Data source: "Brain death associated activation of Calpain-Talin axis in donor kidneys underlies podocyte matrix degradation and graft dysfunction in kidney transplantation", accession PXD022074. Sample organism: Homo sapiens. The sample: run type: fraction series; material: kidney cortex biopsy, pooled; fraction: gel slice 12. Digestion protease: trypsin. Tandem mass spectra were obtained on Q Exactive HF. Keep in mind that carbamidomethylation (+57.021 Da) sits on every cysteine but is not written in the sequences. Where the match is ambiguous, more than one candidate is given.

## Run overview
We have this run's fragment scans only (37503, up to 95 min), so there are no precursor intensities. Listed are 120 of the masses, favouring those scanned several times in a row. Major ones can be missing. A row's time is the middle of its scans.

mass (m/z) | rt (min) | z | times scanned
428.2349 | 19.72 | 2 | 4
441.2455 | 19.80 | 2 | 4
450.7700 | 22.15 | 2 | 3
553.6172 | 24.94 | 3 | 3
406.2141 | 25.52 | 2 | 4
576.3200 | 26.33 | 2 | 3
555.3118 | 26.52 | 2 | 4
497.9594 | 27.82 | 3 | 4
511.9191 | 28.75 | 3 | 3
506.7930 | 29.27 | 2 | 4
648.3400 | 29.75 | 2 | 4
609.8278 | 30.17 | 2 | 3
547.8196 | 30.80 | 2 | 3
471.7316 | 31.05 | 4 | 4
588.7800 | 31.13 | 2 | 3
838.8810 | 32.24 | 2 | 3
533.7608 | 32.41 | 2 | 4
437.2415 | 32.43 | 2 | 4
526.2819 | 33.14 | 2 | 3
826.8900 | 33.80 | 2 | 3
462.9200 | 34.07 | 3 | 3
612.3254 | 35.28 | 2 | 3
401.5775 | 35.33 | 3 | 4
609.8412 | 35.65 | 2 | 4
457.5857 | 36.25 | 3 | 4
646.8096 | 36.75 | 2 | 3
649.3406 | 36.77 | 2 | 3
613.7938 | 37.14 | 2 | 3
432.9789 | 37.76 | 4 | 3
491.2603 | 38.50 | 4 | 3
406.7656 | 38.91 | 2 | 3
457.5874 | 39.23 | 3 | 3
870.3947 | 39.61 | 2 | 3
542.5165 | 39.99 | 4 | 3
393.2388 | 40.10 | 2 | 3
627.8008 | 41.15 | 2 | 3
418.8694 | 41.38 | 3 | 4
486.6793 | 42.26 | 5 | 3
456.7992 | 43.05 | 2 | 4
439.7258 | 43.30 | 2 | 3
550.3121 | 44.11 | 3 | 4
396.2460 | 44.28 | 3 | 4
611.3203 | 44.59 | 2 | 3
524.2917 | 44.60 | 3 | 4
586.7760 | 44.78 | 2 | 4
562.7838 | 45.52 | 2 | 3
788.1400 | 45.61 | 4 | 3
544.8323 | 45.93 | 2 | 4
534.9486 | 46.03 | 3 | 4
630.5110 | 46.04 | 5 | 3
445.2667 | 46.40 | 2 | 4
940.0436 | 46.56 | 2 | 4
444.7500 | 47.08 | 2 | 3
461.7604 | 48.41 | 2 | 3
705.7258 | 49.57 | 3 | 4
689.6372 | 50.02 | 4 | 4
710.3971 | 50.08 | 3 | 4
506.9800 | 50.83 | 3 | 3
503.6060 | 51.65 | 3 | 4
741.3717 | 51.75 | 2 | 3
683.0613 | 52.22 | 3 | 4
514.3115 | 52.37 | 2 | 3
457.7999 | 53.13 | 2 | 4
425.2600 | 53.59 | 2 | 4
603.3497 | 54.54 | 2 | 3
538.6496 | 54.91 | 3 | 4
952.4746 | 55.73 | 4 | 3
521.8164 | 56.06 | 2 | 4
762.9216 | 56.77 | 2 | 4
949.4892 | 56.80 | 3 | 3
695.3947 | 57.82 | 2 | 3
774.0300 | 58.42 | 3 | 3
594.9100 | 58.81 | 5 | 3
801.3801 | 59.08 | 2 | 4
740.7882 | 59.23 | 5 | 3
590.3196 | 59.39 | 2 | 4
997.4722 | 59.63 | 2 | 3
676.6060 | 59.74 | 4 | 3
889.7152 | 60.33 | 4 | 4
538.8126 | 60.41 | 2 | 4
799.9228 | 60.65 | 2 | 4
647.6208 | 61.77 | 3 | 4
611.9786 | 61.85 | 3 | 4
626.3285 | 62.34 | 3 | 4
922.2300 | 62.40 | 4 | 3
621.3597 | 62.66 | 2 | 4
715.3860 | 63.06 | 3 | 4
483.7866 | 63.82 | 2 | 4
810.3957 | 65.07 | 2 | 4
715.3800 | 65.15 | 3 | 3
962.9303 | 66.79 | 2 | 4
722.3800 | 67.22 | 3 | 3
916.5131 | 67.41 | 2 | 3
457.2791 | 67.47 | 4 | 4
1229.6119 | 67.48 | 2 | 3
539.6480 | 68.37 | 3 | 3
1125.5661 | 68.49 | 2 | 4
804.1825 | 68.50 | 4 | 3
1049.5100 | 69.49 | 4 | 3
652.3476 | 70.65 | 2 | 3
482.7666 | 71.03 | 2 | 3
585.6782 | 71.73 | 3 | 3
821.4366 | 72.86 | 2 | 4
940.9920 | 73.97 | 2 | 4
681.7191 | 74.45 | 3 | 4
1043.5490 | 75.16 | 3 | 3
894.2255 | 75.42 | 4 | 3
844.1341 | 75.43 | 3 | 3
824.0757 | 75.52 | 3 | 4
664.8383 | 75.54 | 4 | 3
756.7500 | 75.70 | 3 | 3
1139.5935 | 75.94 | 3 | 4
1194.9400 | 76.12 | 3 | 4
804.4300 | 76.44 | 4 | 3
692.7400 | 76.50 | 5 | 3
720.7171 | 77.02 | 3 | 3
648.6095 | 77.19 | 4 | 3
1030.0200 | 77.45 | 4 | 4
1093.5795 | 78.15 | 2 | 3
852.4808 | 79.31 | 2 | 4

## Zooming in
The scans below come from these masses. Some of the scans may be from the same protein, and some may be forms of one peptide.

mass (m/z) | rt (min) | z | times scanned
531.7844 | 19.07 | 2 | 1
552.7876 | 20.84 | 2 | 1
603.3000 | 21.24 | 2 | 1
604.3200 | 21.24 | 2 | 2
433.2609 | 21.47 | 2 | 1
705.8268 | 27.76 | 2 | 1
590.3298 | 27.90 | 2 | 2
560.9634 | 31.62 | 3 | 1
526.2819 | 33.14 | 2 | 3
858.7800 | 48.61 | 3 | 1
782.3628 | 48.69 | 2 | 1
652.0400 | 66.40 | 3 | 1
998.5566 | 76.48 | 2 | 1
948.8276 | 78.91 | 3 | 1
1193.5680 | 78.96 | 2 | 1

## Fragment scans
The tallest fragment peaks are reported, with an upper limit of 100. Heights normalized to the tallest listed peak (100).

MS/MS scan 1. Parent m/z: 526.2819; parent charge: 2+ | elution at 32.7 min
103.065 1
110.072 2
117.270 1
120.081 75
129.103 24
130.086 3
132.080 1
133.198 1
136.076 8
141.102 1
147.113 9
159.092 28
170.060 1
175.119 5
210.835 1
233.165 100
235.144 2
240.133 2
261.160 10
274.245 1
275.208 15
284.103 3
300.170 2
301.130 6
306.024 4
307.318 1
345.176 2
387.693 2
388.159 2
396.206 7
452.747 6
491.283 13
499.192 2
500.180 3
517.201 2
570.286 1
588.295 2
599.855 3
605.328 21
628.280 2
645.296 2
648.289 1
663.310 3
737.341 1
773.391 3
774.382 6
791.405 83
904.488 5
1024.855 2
First choice: FIWNSEKK (0.99)
From: Sodium/potassium-transporting ATPase subunit beta-1 (ATP1B1, P05026)
Assigned peaks: 147.113 (y1), 275.208 (y2), 491.283 (y4), 605.328 (y5), 791.405 (y6), 396.206 (y6++), 904.488 (y7), 452.747 (y7++), 261.160 (b2), 129.103 (y1-H2O), 130.086 (y1-NH3), 588.295 (y5-NH3), 773.391 (y6-H2O), 774.382 (y6-NH3), 387.693 (y6-NH3++), 233.165 (a2), 300.170 (internal-IW), 301.130 (internal-WN), 345.176 (internal-SEK), 388.159 (internal-WNS), 517.201 (internal-WNSE), 120.081 (immonium F), 159.092 (immonium W)

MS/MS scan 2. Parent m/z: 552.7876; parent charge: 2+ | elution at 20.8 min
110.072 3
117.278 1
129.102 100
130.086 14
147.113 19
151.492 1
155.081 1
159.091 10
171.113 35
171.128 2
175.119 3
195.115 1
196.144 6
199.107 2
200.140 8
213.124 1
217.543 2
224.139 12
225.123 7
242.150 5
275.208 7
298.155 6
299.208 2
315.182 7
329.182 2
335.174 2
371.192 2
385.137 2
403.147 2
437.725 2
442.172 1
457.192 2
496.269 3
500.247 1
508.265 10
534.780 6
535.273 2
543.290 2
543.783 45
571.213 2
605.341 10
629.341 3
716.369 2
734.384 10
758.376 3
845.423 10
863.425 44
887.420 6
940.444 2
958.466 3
First choice: (ac)-AKEEGSWKK (0.80)
From: Sodium/potassium-transporting ATPase subunit beta-1 (ATP1B1, P05026), if the peptide is right
Assigned peaks: 147.113 (y1), 275.208 (y2), 605.341 (y5), 734.384 (y6), 863.425 (y7), 496.269 (y8++), 242.150 (b2), 371.192 (b3), 958.466 (b8), 129.102 (y1-H2O), 130.086 (y1-NH3), 716.369 (y6-H2O), 845.423 (y7-H2O), 224.139 (b2-H2O), 225.123 (b2-NH3), 543.783 (prec-H2O++), 315.182 (internal-WK), 403.147 (internal-EEGS), 159.091 (immonium W)

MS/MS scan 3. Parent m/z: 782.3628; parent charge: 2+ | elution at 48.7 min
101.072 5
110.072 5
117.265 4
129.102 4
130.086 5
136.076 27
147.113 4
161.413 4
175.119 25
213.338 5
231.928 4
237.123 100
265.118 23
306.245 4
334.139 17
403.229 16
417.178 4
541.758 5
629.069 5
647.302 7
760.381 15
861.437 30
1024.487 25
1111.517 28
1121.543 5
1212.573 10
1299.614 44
First choice: TYSTSYTLEDLDR (0.99)
From: UDP-glucuronosyltransferase 1A9 (UGT1A9, O60656) (or a close relative)
Assigned peaks: 175.119 (y1), 403.229 (y3), 647.302 (y5), 760.381 (y6), 861.437 (y7), 1024.487 (y8), 1111.517 (y9), 1212.573 (y10), 1299.614 (y11), 265.118 (b2), 334.139 (b3-H2O), 237.123 (a2), 136.076 (immonium Y)

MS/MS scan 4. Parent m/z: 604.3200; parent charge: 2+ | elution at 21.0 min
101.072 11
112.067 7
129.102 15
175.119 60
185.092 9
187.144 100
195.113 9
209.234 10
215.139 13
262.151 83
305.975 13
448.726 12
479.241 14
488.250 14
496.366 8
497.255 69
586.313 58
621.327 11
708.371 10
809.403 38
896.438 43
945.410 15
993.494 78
First choice: TLPSTSSSGSKR (0.99)
From: Nuclear factor 1 C-type (NFIC, P08651)
Assigned peaks: 175.119 (y1), 621.327 (y6), 708.371 (y7), 809.403 (y8), 896.438 (y9), 448.726 (y9++), 993.494 (y10), 497.255 (y10++), 215.139 (b2), 488.250 (y10-H2O++), 187.144 (a2), 185.092 (internal-PS)

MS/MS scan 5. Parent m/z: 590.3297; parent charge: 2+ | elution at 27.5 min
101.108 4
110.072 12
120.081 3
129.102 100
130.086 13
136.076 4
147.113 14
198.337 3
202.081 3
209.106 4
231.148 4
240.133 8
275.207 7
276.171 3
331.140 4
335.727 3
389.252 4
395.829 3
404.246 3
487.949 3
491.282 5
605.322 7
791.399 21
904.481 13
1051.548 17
Against scan 1, this peptide measures about 128.10 Da heavier. The peaks in common include scan 1's y1, y2, y4, y5, y6 and y7. Shifted by that mass: scan 1's b2 to 389.252 (b3 here).
First choice: KFIWNSEKK (0.99)
From: Sodium/potassium-transporting ATPase subunit beta-1 (ATP1B1, P05026)
Assigned peaks: 147.113 (y1), 275.207 (y2), 404.246 (y3), 491.282 (y4), 605.322 (y5), 791.399 (y6), 904.481 (y7), 1051.548 (y8), 276.171 (b2), 389.252 (b3), 129.102 (y1-H2O), 130.086 (y1-NH3), 101.108 (a1), 202.081 (internal-NS), 120.081 (immonium F)

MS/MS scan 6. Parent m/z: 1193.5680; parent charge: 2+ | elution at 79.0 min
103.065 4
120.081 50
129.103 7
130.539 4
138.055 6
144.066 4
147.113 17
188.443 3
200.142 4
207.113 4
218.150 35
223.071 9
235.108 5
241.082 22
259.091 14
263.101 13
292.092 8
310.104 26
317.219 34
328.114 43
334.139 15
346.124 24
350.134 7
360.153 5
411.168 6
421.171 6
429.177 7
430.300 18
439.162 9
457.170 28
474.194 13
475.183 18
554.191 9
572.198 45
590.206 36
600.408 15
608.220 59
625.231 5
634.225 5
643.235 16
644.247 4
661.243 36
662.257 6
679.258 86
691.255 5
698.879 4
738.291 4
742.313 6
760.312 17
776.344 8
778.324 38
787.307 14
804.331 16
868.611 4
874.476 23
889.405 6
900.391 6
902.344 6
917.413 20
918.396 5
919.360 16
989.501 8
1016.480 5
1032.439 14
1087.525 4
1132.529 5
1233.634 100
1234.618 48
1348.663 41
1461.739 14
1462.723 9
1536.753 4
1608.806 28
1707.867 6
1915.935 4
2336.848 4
First choice: (ac)-ESSFDAVFLDPFDNCGLIVAK (0.90)
From: UDP-glucuronosyltransferase 1A9 (UGT1A9, O60656)
Assigned peaks: 147.113 (y1), 218.150 (y2), 317.219 (y3), 430.300 (y4), 600.408 (y6), 874.476 (y8), 989.501 (y9), 1233.634 (y11), 1348.663 (y12), 1461.739 (y13), 1608.806 (y14), 1707.867 (y15), 259.091 (b2), 346.124 (b3), 608.220 (b5), 679.258 (b6), 778.324 (b7), 129.103 (y1-H2O), 241.082 (b2-H2O), 328.114 (b3-H2O), 475.183 (b4-H2O), 590.206 (b5-H2O), 661.243 (b6-H2O), 760.312 (b7-H2O), 144.066 (a1), 207.113 (internal-SF-CO), 235.108 (internal-SF), 263.101 (internal-FD), 334.139 (internal-FDA), 350.134 (internal-SFD), 360.153 (internal-DPF), 421.171 (internal-SFDA), 634.225 (internal-PFDNC), 120.081 (immonium F)

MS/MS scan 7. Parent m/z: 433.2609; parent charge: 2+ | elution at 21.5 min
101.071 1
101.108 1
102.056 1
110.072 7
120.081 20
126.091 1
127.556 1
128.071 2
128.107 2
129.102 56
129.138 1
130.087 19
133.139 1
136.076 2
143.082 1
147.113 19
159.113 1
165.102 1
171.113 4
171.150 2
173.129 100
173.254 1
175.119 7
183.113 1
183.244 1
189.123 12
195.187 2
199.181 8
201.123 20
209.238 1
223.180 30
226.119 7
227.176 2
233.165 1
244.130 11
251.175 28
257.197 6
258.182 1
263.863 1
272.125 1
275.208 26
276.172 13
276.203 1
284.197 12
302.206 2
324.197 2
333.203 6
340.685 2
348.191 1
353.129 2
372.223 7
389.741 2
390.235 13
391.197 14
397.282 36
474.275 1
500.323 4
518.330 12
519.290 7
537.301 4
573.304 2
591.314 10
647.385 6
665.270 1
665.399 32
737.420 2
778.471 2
First choice: SLFKDKK (0.99)
From: UDP-glucuronosyltransferase 1A9 (UGT1A9, O60656)
Assigned peaks: 147.113 (y1), 275.208 (y2), 390.235 (y3), 518.330 (y4), 665.399 (y5), 333.203 (y5++), 389.741 (y6++), 201.123 (b2), 348.191 (b3), 591.314 (b5), 129.102 (y1-H2O), 130.087 (y1-NH3), 257.197 (y2-H2O), 258.182 (y2-NH3), 372.223 (y3-H2O), 500.323 (y4-H2O), 647.385 (y5-H2O), 324.197 (y5-H2O++), 183.113 (b2-H2O), 573.304 (b5-H2O), 173.129 (a2), 244.130 (internal-KD), 276.172 (internal-FK), 391.197 (internal-FKD), 519.290 (internal-FKDK), 101.108 (immonium K), 120.081 (immonium F)

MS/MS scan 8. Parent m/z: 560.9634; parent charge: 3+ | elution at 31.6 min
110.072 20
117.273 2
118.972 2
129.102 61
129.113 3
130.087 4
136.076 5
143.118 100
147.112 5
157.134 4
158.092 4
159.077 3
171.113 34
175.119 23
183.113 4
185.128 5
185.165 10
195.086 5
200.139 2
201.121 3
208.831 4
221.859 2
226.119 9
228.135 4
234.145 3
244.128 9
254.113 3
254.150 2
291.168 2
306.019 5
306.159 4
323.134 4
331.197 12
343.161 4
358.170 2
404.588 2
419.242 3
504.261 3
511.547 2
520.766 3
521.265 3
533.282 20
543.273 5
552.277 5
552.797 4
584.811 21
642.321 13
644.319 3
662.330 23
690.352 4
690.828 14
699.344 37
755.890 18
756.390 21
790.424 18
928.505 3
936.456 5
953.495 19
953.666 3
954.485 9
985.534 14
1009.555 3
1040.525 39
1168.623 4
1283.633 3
First choice: AVINDKSYKENIMR (0.99)
From: UDP-glucuronosyltransferase 1A9 (UGT1A9, O60656) (or a close relative)
Assigned peaks: 175.119 (y1), 306.159 (y2), 419.242 (y3), 533.282 (y4), 662.330 (y5), 790.424 (y6), 953.495 (y7), 1040.525 (y8), 520.766 (y8++), 1168.623 (y9), 584.811 (y9++), 1283.633 (y10), 642.321 (y10++), 699.344 (y11++), 755.890 (y12++), 504.261 (y12+++), 171.113 (b2), 158.092 (y1-NH3), 644.319 (y5-H2O), 936.456 (y7-NH3), 690.352 (y11-H2O++), 690.828 (y11-NH3++), 143.118 (a2), 200.139 (internal-IN-CO), 228.135 (internal-IN), 244.128 (internal-DK), 343.161 (internal-IND), 358.170 (internal-NDK), 129.113 (immonium R), 136.076 (immonium Y), 521.265 (y8++ isotope), 756.390 (y12++ isotope)

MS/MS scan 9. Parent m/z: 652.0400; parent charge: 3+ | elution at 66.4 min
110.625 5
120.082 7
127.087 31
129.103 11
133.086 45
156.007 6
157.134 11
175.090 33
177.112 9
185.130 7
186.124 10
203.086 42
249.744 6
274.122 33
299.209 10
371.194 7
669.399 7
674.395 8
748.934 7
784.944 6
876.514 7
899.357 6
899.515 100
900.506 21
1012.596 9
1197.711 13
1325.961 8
First choice: AMAIADALGKIPQTVLWR (0.90)
From: UDP-glucuronosyltransferase 1A9 (UGT1A9, O60656) (or a close relative)
Assigned peaks: 674.395 (y5), 899.515 (y7), 1012.596 (y8), 1197.711 (y10), 748.934 (y13++), 876.514 (y16++), 203.086 (b2), 274.122 (b3), 175.090 (a2), 157.134 (internal-AI-CO), 185.130 (internal-AI), 186.124 (internal-GK), 299.209 (internal-LGK), 371.194 (internal-AIAD)

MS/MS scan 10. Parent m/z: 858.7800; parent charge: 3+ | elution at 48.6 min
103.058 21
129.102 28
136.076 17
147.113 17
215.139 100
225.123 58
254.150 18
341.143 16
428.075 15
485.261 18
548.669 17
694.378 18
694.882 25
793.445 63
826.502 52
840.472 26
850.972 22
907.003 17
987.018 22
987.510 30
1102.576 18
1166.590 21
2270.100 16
First choice: ELGATECIN(deam)PQDYKKPIQEVLK (0.85)
From: All-trans-retinol dehydrogenase [NAD(+)] ADH1B (ADH1B, P00325) (or a close relative)
Assigned peaks: 147.113 (y1), 826.502 (y7), 793.445 (y13++), 850.972 (y14++), 987.510 (y16++), 1102.576 (y18++), 1166.590 (y20++), 129.102 (y1-H2O), 225.123 (b2-H2O), 215.139 (a2), 341.143 (internal-N(deam)PQ), 136.076 (immonium Y)

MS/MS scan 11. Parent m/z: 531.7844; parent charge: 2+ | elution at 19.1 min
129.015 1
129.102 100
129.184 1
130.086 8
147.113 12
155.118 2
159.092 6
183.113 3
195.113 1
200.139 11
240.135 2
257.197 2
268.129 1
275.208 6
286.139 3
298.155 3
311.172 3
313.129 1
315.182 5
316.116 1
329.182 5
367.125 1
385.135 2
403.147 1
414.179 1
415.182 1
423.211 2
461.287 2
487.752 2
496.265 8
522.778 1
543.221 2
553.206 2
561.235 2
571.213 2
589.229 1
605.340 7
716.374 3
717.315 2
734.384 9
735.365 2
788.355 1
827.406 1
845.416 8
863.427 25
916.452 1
First choice: AKEEGSWKK (0.99)
From: Sodium/potassium-transporting ATPase subunit beta-1 (ATP1B1, P05026)
Assigned peaks: 147.113 (y1), 275.208 (y2), 461.287 (y3), 605.340 (y5), 734.384 (y6), 863.427 (y7), 496.265 (y8++), 200.139 (b2), 329.182 (b3), 788.355 (b7), 916.452 (b8), 129.102 (y1-H2O), 130.086 (y1-NH3), 257.197 (y2-H2O), 716.374 (y6-H2O), 845.416 (y7-H2O), 423.211 (y7-H2O++), 487.752 (y8-NH3++), 183.113 (b2-NH3), 311.172 (b3-H2O), 522.778 (prec-H2O++), 315.182 (internal-WK), 316.116 (internal-EEG), 403.147 (internal-EEGS), 159.092 (immonium W)

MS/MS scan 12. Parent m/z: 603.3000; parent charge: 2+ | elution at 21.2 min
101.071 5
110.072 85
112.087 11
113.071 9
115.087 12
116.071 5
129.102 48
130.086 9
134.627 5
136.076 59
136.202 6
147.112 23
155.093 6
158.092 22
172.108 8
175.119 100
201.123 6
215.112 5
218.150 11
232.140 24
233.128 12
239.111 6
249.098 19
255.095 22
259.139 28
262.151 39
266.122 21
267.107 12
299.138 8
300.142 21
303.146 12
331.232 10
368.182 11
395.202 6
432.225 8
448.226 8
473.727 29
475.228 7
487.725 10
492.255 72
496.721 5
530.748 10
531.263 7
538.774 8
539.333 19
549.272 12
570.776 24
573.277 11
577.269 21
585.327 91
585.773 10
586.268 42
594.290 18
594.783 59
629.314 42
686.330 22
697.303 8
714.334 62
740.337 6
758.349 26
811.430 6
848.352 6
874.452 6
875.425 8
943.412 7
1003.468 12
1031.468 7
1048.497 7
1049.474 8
First choice: GAYREHPYGR (0.90)
From: KH domain-containing, RNA-binding, signal transduction-associated protein 1 (KHDRBS1, Q07666)
Assigned peaks: 175.119 (y1), 232.140 (y2), 395.202 (y3), 492.255 (y4), 629.314 (y5), 758.349 (y6), 448.226 (b4), 577.269 (b5), 714.334 (b6), 487.725 (b8++), 1031.468 (b9), 158.092 (y1-NH3), 215.112 (y2-NH3), 475.228 (y4-NH3), 740.337 (y6-H2O), 530.748 (y8-NH3++), 697.303 (b6-NH3), 101.071 (a2), 1003.468 (a9), 594.290 (prec-H2O++), 594.783 (prec-NH3++), 239.111 (internal-EH-CO), 249.098 (internal-EH-H2O), 267.107 (internal-EH), 586.268 (internal-YREH), 110.072 (immonium H), 112.087 (immonium R-NH3), 136.076 (immonium Y)

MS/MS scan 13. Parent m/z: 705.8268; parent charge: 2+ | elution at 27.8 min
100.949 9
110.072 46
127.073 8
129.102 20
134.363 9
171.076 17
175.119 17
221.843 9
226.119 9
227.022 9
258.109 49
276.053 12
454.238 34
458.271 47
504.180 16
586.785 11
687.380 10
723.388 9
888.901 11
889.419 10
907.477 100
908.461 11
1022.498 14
First choice: (+26)-SGSMDPSGAHPSVR (0.85)
From: KH domain-containing, RNA-binding, signal transduction-associated protein 1 (KHDRBS1, Q07666)
Assigned peaks: 175.119 (y1), 458.271 (y4), 723.388 (y7), 907.477 (y9), 454.238 (y9++), 1022.498 (y10), 171.076 (b2), 258.109 (b3), 504.180 (b5), 110.072 (immonium H)

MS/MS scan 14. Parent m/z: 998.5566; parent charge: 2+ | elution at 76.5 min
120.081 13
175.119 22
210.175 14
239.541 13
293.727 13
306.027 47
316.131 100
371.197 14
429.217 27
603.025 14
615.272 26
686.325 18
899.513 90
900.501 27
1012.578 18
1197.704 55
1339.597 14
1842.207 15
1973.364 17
First choice: (ac)-AMAIADALGKIPQTVLWR (0.40)
From: UDP-glucuronosyltransferase 1A9 (UGT1A9, O60656) (or a close relative), if the peptide is right
Assigned peaks: 175.119 (y1), 899.513 (y7), 1012.578 (y8), 1197.704 (y10), 316.131 (b3), 429.217 (b4), 615.272 (b6), 686.325 (b7)

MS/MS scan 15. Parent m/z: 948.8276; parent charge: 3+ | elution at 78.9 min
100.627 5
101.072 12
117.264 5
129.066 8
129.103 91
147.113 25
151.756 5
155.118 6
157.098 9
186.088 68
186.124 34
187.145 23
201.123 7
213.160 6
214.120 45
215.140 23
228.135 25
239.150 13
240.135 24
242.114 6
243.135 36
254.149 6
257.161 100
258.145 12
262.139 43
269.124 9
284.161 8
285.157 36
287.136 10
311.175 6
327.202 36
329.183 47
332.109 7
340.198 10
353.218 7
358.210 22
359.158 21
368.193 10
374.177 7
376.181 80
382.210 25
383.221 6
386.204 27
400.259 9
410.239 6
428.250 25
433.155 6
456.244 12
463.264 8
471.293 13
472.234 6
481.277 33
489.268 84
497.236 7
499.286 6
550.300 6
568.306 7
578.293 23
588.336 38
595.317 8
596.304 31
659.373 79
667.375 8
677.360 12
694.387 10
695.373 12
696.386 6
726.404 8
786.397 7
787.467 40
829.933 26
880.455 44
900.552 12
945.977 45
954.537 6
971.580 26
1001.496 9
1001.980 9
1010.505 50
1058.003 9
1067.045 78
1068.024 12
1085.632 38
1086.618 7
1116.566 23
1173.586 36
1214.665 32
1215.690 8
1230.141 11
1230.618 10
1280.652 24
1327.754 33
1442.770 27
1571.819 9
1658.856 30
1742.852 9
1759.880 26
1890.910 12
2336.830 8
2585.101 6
First choice: GAGVTLNVLEMTSEDLENALKAVINDK (0.99)
From: UDP-glucuronosyltransferase 1A9 (UGT1A9, O60656) (or a close relative)
Assigned peaks: 147.113 (y1), 262.139 (y2), 376.181 (y3), 489.268 (y4), 588.336 (y5), 659.373 (y6), 787.467 (y7), 900.552 (y8), 971.580 (y9), 1085.632 (y10), 1214.665 (y11), 1327.754 (y12), 1442.770 (y13), 1571.819 (y14), 1658.856 (y15), 829.933 (y15++), 1759.880 (y16), 880.455 (y16++), 945.977 (y17++), 1010.505 (y18++), 1067.045 (y19++), 1116.566 (y20++), 1173.586 (y21++), 1230.141 (y22++), 1280.652 (y23++), 129.066 (b2), 186.088 (b3), 285.157 (b4), 386.204 (b5), 499.286 (b6), 954.537 (b10), 129.103 (y1-H2O), 359.158 (y3-NH3), 472.234 (y4-NH3), 1742.852 (y16-NH3), 1001.496 (y18-H2O++), 1001.980 (y18-NH3++), 368.193 (b5-H2O), 481.277 (b6-H2O), 595.317 (b7-H2O), 596.304 (b7-NH3), 694.387 (b8-H2O), 695.373 (b8-NH3), 101.072 (a2), 257.161 (a4), 358.210 (a5), 471.293 (a6), 157.098 (internal-GV), 186.124 (internal-NV-CO), 187.145 (internal-TL-CO), 201.123 (internal-VT), 213.160 (internal-VL), 214.120 (internal-NV), 215.140 (internal-TL), 228.135 (internal-LN), 240.135 (internal-GVT-H2O), 243.135 (internal-LE), 258.145 (internal-GVT), 327.202 (internal-LNV), 329.183 (internal-TLN), 332.109 (internal-SED), 374.177 (internal-LEM), 428.250 (internal-VTLN), 433.155 (internal-TSED), 456.244 (internal-NVLE)

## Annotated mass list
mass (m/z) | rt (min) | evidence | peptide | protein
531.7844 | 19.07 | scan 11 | AKEEGSWKK | ATP1B1
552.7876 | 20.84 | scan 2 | (ac)-AKEEGSWKK (uncertain) | ATP1B1, if the peptide is right
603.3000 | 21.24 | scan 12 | GAYREHPYGR | KHDRBS1
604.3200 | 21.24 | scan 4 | TLPSTSSSGSKR | NFIC
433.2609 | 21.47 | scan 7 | SLFKDKK | UGT1A9
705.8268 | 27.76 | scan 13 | (+26)-SGSMDPSGAHPSVR | KHDRBS1
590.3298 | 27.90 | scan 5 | KFIWNSEKK | ATP1B1
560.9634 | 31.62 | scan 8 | AVINDKSYKENIMR | UGT1A9 (or a close relative)
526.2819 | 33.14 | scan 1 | FIWNSEKK | ATP1B1
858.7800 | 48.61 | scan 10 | ELGATECIN(deam)PQDYKKPIQEVLK | ADH1B (or a close relative)
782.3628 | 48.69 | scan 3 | TYSTSYTLEDLDR | UGT1A9 (or a close relative)
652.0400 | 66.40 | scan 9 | AMAIADALGKIPQTVLWR | UGT1A9 (or a close relative)
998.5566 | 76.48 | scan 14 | (ac)-AMAIADALGKIPQTVLWR (only a guess) | UGT1A9 (or a close relative), if the peptide is right
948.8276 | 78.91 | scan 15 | GAGVTLNVLEMTSEDLENALKAVINDK | UGT1A9 (or a close relative)
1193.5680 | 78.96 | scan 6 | (ac)-ESSFDAVFLDPFDNCGLIVAK | UGT1A9

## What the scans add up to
- Scans 1, 5 and 11: 3 peptides of Sodium/potassium-transporting ATPase subunit beta-1 (ATP1B1, P05026). These scans cover residues 6-22 of its 303 residues. Scan 2 may belong here too.
- Scans 3, 6, 7, 8, 9 and 15: 6 peptides of UDP-glucuronosyltransferase 1A9 (UGT1A9, O60656). These scans cover residues 76-88, 126-132, 139-159, 316-333 and 405-439 of its 530 residues. 4 of the peptides could also come from a close relative. Scan 14 may belong here too.
- Scans 12 and 13: 2 peptides of KH domain-containing, RNA-binding, signal transduction-associated protein 1 (KHDRBS1, Q07666). These scans cover residues 18-31 and 433-442 of its 443 residues.